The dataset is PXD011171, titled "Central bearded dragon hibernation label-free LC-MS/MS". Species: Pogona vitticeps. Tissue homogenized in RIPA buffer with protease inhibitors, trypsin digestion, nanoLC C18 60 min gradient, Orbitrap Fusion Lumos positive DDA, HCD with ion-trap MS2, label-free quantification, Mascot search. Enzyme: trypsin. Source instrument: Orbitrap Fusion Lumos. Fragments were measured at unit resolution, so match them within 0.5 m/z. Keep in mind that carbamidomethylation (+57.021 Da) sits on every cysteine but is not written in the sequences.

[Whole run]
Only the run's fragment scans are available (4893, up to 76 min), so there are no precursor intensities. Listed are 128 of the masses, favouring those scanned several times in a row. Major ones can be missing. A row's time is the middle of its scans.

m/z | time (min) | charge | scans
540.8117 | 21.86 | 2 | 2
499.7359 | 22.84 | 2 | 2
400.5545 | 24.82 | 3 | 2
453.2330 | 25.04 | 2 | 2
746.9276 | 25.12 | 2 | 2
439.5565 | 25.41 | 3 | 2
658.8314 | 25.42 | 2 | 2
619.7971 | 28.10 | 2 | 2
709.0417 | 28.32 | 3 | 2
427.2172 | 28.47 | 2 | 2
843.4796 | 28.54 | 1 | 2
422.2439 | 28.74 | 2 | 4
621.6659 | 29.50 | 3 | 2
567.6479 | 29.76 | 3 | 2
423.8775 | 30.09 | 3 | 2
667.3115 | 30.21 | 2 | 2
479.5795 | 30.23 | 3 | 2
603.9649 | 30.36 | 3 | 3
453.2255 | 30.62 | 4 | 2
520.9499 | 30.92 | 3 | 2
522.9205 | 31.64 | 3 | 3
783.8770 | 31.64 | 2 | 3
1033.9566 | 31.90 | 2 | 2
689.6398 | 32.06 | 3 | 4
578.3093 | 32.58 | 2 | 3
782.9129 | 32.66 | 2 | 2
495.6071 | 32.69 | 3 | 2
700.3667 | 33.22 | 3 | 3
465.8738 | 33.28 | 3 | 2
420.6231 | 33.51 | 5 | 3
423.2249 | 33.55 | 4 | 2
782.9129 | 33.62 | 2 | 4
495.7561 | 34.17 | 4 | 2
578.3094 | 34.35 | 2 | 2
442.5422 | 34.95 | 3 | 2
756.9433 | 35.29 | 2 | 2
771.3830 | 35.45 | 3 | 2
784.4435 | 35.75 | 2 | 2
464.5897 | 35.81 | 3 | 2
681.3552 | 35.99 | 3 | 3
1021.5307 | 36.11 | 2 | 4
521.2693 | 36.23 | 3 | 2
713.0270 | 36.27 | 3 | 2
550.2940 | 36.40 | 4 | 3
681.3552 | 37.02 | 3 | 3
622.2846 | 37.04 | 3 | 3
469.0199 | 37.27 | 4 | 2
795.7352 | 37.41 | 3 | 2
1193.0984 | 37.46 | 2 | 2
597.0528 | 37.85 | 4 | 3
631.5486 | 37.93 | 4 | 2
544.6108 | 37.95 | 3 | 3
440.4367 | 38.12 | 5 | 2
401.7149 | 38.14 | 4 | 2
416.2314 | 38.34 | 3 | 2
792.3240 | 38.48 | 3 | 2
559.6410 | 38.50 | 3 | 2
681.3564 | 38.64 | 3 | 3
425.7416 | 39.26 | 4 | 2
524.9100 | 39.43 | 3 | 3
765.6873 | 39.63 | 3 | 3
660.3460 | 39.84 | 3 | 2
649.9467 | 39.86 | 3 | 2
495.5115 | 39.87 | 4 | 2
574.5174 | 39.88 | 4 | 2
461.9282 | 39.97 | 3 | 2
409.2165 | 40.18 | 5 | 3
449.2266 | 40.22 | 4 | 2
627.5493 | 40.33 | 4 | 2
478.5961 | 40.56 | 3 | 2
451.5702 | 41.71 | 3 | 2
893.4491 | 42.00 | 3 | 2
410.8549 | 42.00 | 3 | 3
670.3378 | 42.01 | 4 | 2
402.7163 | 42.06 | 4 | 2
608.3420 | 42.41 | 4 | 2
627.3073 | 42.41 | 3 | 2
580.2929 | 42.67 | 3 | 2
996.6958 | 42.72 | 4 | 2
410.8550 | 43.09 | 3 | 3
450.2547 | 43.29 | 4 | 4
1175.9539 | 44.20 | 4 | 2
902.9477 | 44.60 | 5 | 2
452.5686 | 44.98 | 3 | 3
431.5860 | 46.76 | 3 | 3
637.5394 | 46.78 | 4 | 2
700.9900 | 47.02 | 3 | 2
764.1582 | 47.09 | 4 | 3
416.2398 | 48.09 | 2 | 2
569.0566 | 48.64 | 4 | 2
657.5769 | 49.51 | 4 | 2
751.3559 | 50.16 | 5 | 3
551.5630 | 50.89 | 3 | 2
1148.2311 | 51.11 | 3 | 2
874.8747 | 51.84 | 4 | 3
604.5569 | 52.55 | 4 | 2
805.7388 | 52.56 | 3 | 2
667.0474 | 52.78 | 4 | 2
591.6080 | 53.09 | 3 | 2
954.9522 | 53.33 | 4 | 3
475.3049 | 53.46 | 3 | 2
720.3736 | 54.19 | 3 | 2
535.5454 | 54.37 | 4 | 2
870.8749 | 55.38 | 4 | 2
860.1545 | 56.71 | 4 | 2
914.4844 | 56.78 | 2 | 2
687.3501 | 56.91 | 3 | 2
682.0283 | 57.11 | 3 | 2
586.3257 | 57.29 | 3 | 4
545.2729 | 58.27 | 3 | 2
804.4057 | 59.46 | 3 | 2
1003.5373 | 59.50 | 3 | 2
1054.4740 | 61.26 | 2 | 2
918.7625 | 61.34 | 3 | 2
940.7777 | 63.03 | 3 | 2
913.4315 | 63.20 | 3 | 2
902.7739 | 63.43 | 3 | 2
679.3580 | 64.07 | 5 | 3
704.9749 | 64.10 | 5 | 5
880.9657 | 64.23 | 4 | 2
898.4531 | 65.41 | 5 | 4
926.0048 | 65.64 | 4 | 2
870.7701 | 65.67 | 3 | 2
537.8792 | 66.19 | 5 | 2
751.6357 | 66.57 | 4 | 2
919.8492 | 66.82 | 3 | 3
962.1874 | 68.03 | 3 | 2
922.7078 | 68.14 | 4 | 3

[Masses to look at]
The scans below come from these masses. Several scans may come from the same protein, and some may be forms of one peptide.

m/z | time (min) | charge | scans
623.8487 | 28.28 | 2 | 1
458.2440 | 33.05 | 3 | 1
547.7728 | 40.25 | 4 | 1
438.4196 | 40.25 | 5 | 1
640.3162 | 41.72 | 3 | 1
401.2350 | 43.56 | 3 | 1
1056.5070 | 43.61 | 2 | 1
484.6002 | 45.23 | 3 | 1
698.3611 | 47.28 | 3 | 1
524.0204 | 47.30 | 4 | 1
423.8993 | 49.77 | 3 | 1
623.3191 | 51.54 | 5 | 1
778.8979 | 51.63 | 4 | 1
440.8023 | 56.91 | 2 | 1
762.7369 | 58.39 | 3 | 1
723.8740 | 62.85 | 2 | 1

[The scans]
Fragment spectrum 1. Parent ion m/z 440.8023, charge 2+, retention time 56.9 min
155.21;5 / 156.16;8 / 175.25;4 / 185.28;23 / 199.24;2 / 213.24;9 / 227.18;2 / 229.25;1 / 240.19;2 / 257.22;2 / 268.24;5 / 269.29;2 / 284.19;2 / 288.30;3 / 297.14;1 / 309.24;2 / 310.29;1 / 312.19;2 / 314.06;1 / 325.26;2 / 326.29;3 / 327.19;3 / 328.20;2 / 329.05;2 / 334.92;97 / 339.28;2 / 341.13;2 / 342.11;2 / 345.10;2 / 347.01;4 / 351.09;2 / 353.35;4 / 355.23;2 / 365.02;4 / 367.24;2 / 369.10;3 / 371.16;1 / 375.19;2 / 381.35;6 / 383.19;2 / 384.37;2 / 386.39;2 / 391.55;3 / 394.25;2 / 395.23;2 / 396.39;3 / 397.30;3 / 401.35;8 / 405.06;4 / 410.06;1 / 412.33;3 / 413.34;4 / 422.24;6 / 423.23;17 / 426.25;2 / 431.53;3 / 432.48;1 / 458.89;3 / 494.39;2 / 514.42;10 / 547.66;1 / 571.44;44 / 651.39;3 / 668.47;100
Marked peaks: 175.25 (y1), 185.28 (a2), 213.24 (b2), 288.30 (y2), 334.92 (y6++), 367.24 (b4), 401.35 (y3), 514.42 (y4), 571.44 (y5), 668.47 (y6)
Match: VLPGLLLR
Confidence in the match: almost certain
Also possible: none close
Protein: GTP:AMP phosphotransferase AK3, mitochondrial (AK3, A0ABM5FS64)

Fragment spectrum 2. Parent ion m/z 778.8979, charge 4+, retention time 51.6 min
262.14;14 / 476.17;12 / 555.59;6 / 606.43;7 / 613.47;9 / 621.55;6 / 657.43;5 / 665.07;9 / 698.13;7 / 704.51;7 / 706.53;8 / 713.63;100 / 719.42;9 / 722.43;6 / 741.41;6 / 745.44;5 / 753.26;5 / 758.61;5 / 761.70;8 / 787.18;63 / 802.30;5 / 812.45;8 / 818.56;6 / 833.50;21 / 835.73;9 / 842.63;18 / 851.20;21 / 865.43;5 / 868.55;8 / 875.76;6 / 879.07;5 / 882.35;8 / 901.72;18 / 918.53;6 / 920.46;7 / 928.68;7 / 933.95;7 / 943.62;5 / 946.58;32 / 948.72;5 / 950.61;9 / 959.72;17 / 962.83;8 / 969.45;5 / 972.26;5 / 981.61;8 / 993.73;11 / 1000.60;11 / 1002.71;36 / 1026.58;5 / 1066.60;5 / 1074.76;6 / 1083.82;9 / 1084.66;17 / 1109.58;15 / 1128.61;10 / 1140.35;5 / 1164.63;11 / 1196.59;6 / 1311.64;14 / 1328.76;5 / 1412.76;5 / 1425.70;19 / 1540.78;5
Marked peaks: 262.14 (y2), 476.17 (y4), 613.47 (y5), 621.55 (y11++), 665.07 (y12++), 704.51 (b7), 713.63 (y13++), 741.41 (y6), 787.18 (y14++), 812.45 (y7), 833.50 (b8), 851.20 (y15++), 868.55 (y23+++), 901.72 (y16++), 918.53 (a9), 946.58 (b9), 962.83 (y26+++), 1000.60 (y9), 1002.71 (y18++), 1083.82 (y19++), 1109.58 (b10), 1128.61 (y10), 1196.59 (b11), 1311.64 (b12), 1328.76 (y12), 1412.76 (b13), 1425.70 (y13), 1540.78 (b14)
Match: KVPQGPPEIYSDTQFPSLQSTAKHVDSR
Confidence in the match: almost certain
Also possible: none close
Protein: Protein CDV3 homolog isoform X1 (CDV3, A0A6J0UI03)

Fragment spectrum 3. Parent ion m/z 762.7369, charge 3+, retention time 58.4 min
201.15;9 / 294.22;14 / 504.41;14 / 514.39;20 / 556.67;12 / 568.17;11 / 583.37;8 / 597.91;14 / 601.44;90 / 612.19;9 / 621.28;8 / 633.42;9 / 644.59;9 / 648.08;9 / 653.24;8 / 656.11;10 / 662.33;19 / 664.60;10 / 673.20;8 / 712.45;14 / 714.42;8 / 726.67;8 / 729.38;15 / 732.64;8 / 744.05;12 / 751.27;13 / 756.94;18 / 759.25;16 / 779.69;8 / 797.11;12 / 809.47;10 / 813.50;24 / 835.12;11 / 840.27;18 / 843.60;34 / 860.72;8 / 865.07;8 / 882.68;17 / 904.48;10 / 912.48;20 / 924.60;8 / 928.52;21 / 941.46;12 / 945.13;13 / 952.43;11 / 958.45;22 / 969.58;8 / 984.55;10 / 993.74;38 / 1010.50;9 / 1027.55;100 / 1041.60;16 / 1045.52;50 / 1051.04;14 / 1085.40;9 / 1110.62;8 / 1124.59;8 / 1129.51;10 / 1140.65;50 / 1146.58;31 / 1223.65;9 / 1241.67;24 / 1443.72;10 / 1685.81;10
Marked peaks: 294.22 (y2), 504.41 (y4), 514.39 (b9++), 583.37 (y5-H2O), 601.44 (y5), 621.28 (b11++ or y11-H2O++), 712.45 (y6-NH3), 729.38 (y6), 756.94 (p-H2O+++), 779.69 (b14++), 813.50 (b7), 843.60 (b15++ or y7), 912.48 (b8), 941.46 (y8-NH3), 958.45 (y8), 993.74 (y17++), 1010.50 (b9-NH3), 1027.55 (b9), 1041.60 (y18-H2O++), 1045.52 (y9), 1051.04 (y18++), 1140.65 (b10), 1146.58 (y10), 1223.65 (b11-H2O), 1241.67 (b11), 1443.72 (b13), 1685.81 (b15)
Match: VSLERLDVDLTSDNQPPIFK
Confidence in the match: almost certain
Also possible: none close
Protein: Transcription intermediary factor 1-beta isoform X1 (TRIM28, A0A6J0VHL3)

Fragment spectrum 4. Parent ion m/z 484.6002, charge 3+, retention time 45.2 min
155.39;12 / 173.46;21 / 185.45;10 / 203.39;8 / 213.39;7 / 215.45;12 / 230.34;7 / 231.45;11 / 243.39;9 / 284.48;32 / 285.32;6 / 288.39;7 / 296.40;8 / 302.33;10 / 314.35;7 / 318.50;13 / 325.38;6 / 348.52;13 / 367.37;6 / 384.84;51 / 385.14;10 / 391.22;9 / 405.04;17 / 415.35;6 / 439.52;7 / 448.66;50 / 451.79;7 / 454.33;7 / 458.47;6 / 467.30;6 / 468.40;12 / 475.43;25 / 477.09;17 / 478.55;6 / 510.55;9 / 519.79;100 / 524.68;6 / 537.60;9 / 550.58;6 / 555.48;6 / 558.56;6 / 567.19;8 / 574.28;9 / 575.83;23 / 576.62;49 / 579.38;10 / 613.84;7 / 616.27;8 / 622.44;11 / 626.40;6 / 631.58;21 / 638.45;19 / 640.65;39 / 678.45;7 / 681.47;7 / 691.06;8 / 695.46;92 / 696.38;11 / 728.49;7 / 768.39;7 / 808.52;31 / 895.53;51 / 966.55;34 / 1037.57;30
Marked peaks: 302.33 (b3), 348.52 (y6++), 405.04 (y7++), 415.35 (b4), 448.66 (y8++), 475.43 (y4), 510.55 (y10-H2O++), 575.83 (y11++), 626.40 (b7-H2O), 631.58 (y12-H2O++), 638.45 (y5), 640.65 (y12++), 678.45 (y6-NH3), 691.06 (y13++), 695.46 (y6), 696.38 (y6 13C), 808.52 (y7), 895.53 (y8), 966.55 (y9), 1037.57 (y10)
Match: ATELAASLGYTKAR
Confidence in the match: almost certain
Also possible: none close
Protein: Thiosulfate:glutathione sulfurtransferase (TSTD1, A0ABM5F3E9)

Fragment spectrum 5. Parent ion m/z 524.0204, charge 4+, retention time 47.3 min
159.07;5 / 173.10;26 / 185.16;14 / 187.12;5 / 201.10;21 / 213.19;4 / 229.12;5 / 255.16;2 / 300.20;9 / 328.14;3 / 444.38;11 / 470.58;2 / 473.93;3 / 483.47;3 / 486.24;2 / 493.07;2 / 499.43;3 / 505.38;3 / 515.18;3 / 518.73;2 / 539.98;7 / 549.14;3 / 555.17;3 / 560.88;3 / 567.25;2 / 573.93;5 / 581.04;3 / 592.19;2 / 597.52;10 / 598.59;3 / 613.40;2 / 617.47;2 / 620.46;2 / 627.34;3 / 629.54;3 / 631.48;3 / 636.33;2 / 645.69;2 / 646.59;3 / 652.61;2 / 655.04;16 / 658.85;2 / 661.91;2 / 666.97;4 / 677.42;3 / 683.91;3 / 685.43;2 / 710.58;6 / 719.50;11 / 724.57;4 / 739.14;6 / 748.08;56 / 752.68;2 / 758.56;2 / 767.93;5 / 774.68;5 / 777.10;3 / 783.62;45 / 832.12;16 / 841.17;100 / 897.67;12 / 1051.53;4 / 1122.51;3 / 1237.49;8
Marked peaks: 173.10 (a2), 201.10 (b2), 300.20 (b3), 444.38 (y4), 539.98 (y10++), 597.52 (y11++), 655.04 (y12++), 677.42 (y6-H2O), 719.50 (y13++), 748.08 (y14++), 783.62 (y15++), 832.12 (y16-H2O++), 841.17 (y16++), 897.67 (y17++)
Match: SLVIDAGEDDLGRGNHPLSK
Confidence in the match: almost certain
Also possible: none close
Protein: Superoxide dismutase copper chaperone (CCS, A0A6J0VC03)

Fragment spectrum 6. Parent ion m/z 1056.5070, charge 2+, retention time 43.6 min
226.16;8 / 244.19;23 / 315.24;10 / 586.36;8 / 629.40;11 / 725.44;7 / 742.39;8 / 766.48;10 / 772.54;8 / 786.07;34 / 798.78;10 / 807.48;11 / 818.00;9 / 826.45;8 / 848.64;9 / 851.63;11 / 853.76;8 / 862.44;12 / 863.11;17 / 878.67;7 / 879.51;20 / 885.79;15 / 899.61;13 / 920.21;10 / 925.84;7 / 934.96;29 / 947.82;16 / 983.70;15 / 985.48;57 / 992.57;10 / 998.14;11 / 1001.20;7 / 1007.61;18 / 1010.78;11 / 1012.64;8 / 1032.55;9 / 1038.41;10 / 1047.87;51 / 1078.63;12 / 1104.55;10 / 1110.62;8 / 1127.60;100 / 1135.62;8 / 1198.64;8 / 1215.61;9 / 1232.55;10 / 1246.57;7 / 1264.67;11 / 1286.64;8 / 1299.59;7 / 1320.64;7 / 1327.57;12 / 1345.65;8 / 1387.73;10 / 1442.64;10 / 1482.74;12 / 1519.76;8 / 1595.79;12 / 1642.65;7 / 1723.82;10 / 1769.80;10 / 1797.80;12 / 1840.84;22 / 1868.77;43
Marked peaks: 226.16 (y2-H2O), 244.19 (y2), 315.24 (y3), 725.44 (y6), 786.07 (y13++), 818.00 (b14++), 826.45 (b7), 899.61 (b15++), 983.70 (b17++), 985.48 (y8), 1012.64 (b9), 1047.87 (p-H2O++), 1110.62 (b10-NH3), 1127.60 (b10), 1286.64 (y11), 1387.73 (b12), 1442.64 (y12), 1769.80 (a15), 1797.80 (b15), 1840.84 (a16), 1868.77 (b16)
Match: ILEADKRGEDPYSCYAPK
Confidence in the match: almost certain
Also possible: none close
Protein: Cytochrome c oxidase subunit 5B, mitochondrial (COX5B, A0ABM5G0W0)

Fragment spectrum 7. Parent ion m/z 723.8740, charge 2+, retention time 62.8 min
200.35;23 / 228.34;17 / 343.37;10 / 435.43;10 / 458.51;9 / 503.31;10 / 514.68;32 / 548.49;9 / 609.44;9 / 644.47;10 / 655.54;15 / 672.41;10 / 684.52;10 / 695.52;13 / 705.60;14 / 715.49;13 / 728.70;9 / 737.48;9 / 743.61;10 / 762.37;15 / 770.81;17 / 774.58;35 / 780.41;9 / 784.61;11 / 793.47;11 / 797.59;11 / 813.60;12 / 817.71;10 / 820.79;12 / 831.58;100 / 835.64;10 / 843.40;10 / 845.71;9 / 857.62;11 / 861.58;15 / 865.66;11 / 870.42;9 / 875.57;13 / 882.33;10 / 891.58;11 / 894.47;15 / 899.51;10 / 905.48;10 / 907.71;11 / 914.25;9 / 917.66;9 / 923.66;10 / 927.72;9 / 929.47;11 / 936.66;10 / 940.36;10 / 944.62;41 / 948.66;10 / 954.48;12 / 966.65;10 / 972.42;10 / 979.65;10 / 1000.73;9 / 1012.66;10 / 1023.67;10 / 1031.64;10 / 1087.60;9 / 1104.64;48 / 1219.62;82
Marked peaks: 228.34 (b2), 343.37 (b3), 435.43 (y3), 503.31 (b4), 548.49 (y4), 774.58 (y6), 813.60 (y7-H2O), 831.58 (y7), 899.51 (b8), 944.62 (y8), 1012.66 (b9), 1104.64 (y9), 1219.62 (y10)
Match: NLDCLGPEILFR
Confidence in the match: almost certain
Also possible: none close
Protein: Protein EFR3 homolog B isoform X1 (EFR3B, A0ABM5FA70)

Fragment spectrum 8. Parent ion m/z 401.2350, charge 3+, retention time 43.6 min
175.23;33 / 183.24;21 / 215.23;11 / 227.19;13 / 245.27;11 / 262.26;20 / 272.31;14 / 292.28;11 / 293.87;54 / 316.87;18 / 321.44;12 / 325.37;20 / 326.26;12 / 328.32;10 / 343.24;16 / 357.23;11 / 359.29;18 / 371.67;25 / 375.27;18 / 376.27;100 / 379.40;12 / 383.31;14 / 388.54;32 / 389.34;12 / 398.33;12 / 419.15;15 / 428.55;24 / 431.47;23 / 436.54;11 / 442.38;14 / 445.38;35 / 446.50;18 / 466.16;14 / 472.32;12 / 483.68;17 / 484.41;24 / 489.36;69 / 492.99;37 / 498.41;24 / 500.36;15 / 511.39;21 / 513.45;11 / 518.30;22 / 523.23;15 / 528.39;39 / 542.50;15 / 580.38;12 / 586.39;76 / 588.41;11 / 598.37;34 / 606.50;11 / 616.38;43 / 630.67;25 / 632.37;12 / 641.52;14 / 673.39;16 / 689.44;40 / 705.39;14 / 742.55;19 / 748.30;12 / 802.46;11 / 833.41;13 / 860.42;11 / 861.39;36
Marked peaks: 175.23 (y1), 245.27 (y4++ or y2-NH3), 262.26 (y2), 293.87 (y5++), 357.23 (b7++), 376.27 (y3), 442.38 (b4), 489.36 (y4), 511.39 (b5-H2O), 586.39 (y5), 616.38 (b6), 673.39 (y6)
Match: KLSLSSPINSR
Confidence in the match: almost certain
Also possible: none close
Protein: Ras-specific guanine nucleotide-releasing factor 2 isoform X1 (RASGRF2, A0A6J0TEH8)

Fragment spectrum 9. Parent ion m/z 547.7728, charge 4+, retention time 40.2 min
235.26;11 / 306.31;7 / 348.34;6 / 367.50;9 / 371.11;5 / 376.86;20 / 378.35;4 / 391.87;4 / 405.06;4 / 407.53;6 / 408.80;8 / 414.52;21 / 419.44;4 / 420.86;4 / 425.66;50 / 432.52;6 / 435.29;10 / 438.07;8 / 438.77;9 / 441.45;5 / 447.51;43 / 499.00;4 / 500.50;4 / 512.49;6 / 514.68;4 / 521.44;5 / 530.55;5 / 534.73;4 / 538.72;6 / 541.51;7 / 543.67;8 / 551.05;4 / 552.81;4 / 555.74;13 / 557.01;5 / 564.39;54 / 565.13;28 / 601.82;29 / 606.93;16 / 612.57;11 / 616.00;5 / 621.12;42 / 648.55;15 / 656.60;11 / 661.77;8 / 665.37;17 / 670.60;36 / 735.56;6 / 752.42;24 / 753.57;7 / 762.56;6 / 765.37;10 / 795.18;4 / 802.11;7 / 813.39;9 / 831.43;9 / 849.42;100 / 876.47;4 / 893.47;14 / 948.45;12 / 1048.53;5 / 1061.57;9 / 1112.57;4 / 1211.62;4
Marked peaks: 306.31 (y2), 376.86 (y6++ or b10+++), 414.52 (b11+++), 425.66 (y7++), 435.29 (y3), 447.51 (b8++ or b12+++), 521.44 (b5), 564.39 (y4 or b10++), 621.12 (b11++), 648.55 (y11++), 665.37 (y5), 670.60 (b12++), 752.42 (y6), 762.56 (b14++), 813.39 (b15++), 831.43 (y7-H2O), 849.42 (y7), 893.47 (b8), 948.45 (y8), 1061.57 (y9)
Match: KYAGTKEDPHLVPSTEEMR
Confidence in the match: almost certain
Also possible: none close
Protein: Cytochrome c oxidase subunit 5B, mitochondrial (COX5B, A0ABM5G0W0)

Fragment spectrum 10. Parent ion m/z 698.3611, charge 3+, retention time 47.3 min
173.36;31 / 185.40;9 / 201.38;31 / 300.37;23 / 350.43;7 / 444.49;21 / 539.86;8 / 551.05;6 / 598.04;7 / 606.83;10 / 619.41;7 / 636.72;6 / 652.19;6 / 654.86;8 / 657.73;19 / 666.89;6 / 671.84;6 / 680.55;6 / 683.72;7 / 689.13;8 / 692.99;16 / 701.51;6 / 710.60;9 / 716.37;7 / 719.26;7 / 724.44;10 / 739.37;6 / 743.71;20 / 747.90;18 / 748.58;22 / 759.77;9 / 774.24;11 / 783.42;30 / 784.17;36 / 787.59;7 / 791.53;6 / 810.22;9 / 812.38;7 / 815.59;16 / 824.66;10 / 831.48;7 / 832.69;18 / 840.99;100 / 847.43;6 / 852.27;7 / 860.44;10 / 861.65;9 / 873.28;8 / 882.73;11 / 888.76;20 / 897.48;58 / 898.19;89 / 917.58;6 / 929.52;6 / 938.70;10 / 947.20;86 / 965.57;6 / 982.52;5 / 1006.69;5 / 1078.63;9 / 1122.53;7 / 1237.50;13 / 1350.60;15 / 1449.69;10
Same neutral mass as scan 5, in a different charge state and at about the same time. The peaks in common include scan 5's b2, b3, y4, y10++, y12++, y15++, y16++ and y17++.
Marked peaks: 173.36 (a2), 201.38 (b2), 300.37 (b3), 444.49 (y4), 539.86 (y10++), 654.86 (y12++), 710.60 (y13-H2O++), 747.90 (y14++ or b15-H2O++), 783.42 (y15++), 840.99 (y16++), 888.76 (y17-H2O++), 897.48 (y17++), 947.20 (y18++), 1078.63 (y10)
Match: SLVIDAGEDDLGRGNHPLSK
Confidence in the match: almost certain
Also possible: none close
Protein: Superoxide dismutase copper chaperone (CCS, A0A6J0VC03)

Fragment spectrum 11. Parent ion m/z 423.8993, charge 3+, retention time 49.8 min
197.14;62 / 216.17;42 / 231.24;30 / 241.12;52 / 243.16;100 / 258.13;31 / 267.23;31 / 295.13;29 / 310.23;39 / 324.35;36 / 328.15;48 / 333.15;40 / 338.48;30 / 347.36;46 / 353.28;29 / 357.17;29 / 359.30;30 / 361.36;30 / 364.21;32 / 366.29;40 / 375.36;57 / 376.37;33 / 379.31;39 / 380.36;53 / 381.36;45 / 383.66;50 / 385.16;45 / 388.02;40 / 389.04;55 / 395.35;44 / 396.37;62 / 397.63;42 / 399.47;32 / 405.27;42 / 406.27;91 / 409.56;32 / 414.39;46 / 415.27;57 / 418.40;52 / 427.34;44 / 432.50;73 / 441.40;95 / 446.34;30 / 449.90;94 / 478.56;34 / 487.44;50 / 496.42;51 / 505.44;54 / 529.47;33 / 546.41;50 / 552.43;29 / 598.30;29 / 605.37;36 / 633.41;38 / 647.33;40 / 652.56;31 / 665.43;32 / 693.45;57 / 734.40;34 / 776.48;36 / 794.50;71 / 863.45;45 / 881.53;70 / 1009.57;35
Marked peaks: 347.36 (b6++), 441.40 (b8++), 505.44 (b9++), 546.41 (b5), 693.45 (b6), 794.50 (b7), 881.53 (b8), 1009.57 (b9)
Match: KAKAFFTSQEL
Confidence in the match: almost certain
Also possible: none close
Protein: Ferrochelatase (FECH, A0A6J0SJP8)

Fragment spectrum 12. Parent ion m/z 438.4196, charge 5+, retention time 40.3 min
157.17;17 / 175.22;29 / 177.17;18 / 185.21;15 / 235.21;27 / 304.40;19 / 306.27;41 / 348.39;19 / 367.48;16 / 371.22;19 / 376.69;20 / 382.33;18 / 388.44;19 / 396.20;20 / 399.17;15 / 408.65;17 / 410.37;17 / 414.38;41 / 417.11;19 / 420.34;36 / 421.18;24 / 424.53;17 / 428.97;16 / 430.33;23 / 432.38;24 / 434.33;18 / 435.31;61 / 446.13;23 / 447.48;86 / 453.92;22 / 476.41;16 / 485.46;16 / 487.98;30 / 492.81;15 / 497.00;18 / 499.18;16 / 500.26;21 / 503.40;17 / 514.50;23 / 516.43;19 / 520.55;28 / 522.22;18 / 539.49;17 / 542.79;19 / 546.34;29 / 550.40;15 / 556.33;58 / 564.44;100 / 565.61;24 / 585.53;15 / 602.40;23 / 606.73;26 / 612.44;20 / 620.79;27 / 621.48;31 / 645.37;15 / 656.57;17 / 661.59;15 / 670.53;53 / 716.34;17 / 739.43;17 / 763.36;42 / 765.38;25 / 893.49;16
Same neutral mass as scan 9, at another charge and at about the same time. Shared peaks include scan 9's b8, b11+++, b12++, y2 and y3.
Marked peaks: 157.17 (y1-H2O), 175.22 (y1), 306.27 (y2), 414.38 (b11+++), 420.34 (b4), 435.31 (y3), 447.48 (b8++ or b12+++), 503.40 (b5-H2O), 546.34 (y4-H2O), 564.44 (b10++ or y4), 670.53 (b12++), 893.49 (b8)
Match: KYAGTKEDPHLVPSTEEMR
Confidence in the match: almost certain
Also possible: none close
Protein: Cytochrome c oxidase subunit 5B, mitochondrial (COX5B, A0ABM5G0W0)

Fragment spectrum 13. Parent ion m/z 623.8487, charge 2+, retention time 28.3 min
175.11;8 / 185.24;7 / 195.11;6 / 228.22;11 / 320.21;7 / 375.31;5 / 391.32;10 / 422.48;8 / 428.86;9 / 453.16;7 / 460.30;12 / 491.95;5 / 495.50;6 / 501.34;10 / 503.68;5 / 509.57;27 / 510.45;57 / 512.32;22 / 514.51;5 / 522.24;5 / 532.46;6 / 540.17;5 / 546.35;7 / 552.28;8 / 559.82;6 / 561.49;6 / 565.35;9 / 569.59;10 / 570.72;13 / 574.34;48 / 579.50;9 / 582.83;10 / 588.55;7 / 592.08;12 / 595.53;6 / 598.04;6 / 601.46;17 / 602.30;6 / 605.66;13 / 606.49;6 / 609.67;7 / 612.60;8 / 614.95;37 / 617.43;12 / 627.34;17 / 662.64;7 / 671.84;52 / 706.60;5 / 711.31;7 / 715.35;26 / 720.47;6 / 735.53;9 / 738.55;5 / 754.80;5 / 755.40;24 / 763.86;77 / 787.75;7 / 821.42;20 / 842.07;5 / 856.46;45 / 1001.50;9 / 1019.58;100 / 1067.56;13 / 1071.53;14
Marked peaks: 175.11 (y1), 228.22 (b2), 375.31 (y3), 391.32 (b3), 428.86 (y7++), 501.34 (y8-H2O++), 510.45 (y8++), 512.32 (y4), 565.35 (y9-H2O++), 574.34 (y9++), 614.95 (p-H2O++), 627.34 (y5), 735.53 (b6), 755.40 (y6), 856.46 (y7), 1001.50 (y8-H2O), 1019.58 (y8)
Match: VKYTKDHTVR
Confidence in the match: almost certain
Also possible: none close
Protein: Transcription intermediary factor 1-beta isoform X1 (TRIM28, A0A6J0VHL3)

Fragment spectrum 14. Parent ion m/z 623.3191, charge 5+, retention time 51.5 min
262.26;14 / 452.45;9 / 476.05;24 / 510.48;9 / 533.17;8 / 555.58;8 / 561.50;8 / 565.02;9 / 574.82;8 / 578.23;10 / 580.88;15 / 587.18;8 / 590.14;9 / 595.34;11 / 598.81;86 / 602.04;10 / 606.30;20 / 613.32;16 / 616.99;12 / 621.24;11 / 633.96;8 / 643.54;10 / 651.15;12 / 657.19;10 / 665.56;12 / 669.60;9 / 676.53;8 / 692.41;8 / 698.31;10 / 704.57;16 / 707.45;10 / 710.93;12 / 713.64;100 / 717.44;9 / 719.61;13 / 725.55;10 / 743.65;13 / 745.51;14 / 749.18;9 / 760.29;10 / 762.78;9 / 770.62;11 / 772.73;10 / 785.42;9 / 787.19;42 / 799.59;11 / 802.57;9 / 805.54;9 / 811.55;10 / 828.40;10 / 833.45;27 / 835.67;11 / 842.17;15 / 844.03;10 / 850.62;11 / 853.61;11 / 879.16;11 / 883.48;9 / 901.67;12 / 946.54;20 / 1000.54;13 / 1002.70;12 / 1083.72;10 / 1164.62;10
Same neutral mass as scan 2, in a different charge state and at about the same time. Recurring here: that scan's b9, y2, y5, y9, y13++, y14++, y16++ and y18++.
Marked peaks: 262.26 (y2), 595.34 (y5-H2O), 598.81 (b11++), 613.32 (y5), 713.64 (y13++), 787.19 (y14++), 833.45 (b8), 901.67 (y16++), 946.54 (b9), 1000.54 (y9), 1002.70 (y18++)
Match: KVPQGPPEIYSDTQFPSLQSTAKHVDSR
Confidence in the match: almost certain
Also possible: none close
Protein: Protein CDV3 homolog isoform X1 (CDV3, A0A6J0UI03)

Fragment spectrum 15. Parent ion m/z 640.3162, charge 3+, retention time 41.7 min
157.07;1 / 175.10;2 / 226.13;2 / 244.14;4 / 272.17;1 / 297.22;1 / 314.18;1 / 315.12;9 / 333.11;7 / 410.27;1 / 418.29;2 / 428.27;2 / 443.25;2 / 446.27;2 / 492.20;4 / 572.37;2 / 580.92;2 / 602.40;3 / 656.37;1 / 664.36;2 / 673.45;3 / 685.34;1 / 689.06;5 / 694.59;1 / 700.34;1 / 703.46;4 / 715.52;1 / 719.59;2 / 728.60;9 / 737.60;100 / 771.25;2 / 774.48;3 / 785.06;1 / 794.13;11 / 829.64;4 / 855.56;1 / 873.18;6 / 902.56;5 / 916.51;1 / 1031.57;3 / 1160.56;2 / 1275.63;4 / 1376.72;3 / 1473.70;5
Marked peaks: 175.10 (b2), 244.14 (b3-H2O), 315.12 (b4-H2O), 333.11 (b4), 418.29 (a5), 446.27 (b5), 492.20 (y13+++), 602.40 (y5), 689.06 (y12++), 703.46 (y6), 728.60 (y13-H2O++), 737.60 (y13++), 774.48 (y7), 794.13 (y14++), 829.64 (y15++), 873.18 (y16++), 902.56 (y8), 1031.57 (y9), 1160.56 (y10), 1275.63 (y11), 1376.72 (y12), 1473.70 (y13)
Match: SSSAIPTDEEQATGLERK
Confidence in the match: almost certain
Also possible: none close
Protein: Cytochrome c oxidase subunit 5B, mitochondrial (COX5B, A0ABM5G0W0)

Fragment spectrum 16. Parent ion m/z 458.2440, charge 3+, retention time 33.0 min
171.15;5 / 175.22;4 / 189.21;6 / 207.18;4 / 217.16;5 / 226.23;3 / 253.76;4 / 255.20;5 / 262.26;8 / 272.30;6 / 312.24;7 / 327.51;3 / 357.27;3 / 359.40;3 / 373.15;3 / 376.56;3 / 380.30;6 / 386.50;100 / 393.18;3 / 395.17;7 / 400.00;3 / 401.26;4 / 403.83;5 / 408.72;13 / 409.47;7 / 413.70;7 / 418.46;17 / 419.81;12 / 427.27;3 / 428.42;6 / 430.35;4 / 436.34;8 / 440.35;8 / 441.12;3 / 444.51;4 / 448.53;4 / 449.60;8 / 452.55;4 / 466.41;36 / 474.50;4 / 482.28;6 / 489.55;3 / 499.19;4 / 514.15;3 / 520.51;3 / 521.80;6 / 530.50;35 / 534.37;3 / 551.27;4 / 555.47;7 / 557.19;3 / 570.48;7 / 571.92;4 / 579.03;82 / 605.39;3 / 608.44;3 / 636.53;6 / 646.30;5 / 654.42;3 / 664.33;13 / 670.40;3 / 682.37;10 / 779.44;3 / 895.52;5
Marked peaks: 175.22 (y1), 217.16 (b2), 262.26 (y2), 386.50 (y10+++), 408.72 (y7++), 466.41 (y8++), 530.50 (y9++), 557.19 (b5), 579.03 (y10++), 646.30 (y5)
Match: TDPKDVARVESR
Confidence in the match: almost certain
Also possible: none close
Protein: phosphoenolpyruvate carboxykinase (GTP) (PCK2, A0ABM5EJ49)

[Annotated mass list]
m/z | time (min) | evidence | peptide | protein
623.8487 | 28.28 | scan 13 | VKYTKDHTVR | TRIM28
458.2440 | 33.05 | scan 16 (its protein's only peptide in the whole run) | TDPKDVARVESR | PCK2 (rests on one peptide)
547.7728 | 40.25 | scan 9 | KYAGTKEDPHLVPSTEEMR | COX5B
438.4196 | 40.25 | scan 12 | KYAGTKEDPHLVPSTEEMR | COX5B
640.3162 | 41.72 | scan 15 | SSSAIPTDEEQATGLERK | COX5B
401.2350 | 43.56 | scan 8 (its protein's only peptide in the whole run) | KLSLSSPINSR | RASGRF2 (rests on one peptide)
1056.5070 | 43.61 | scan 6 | ILEADKRGEDPYSCYAPK | COX5B
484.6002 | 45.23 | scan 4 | ATELAASLGYTKAR | TSTD1
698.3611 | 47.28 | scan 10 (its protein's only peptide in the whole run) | SLVIDAGEDDLGRGNHPLSK | CCS (rests on one peptide)
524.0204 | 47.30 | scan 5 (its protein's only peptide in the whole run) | SLVIDAGEDDLGRGNHPLSK | CCS (rests on one peptide)
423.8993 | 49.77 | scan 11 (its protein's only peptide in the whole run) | KAKAFFTSQEL | FECH (rests on one peptide)
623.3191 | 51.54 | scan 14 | KVPQGPPEIYSDTQFPSLQSTAKHVDSR | CDV3
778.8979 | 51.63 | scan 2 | KVPQGPPEIYSDTQFPSLQSTAKHVDSR | CDV3
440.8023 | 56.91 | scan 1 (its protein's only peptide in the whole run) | VLPGLLLR | AK3 (rests on one peptide)
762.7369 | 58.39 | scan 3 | VSLERLDVDLTSDNQPPIFK | TRIM28
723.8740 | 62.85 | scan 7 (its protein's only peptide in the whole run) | NLDCLGPEILFR | EFR3B (rests on one peptide)

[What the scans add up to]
- Scans 3 and 13: 2 peptides of Transcription intermediary factor 1-beta isoform X1 (TRIM28, A0A6J0VHL3). These scans cover residues 169-178 and 519-538 of its 860 residues.
- Scans 6, 9, 12 and 15: 3 peptides of Cytochrome c oxidase subunit 5B, mitochondrial (COX5B, A0ABM5G0W0). These scans cover residues 33-87 of its 129 residues.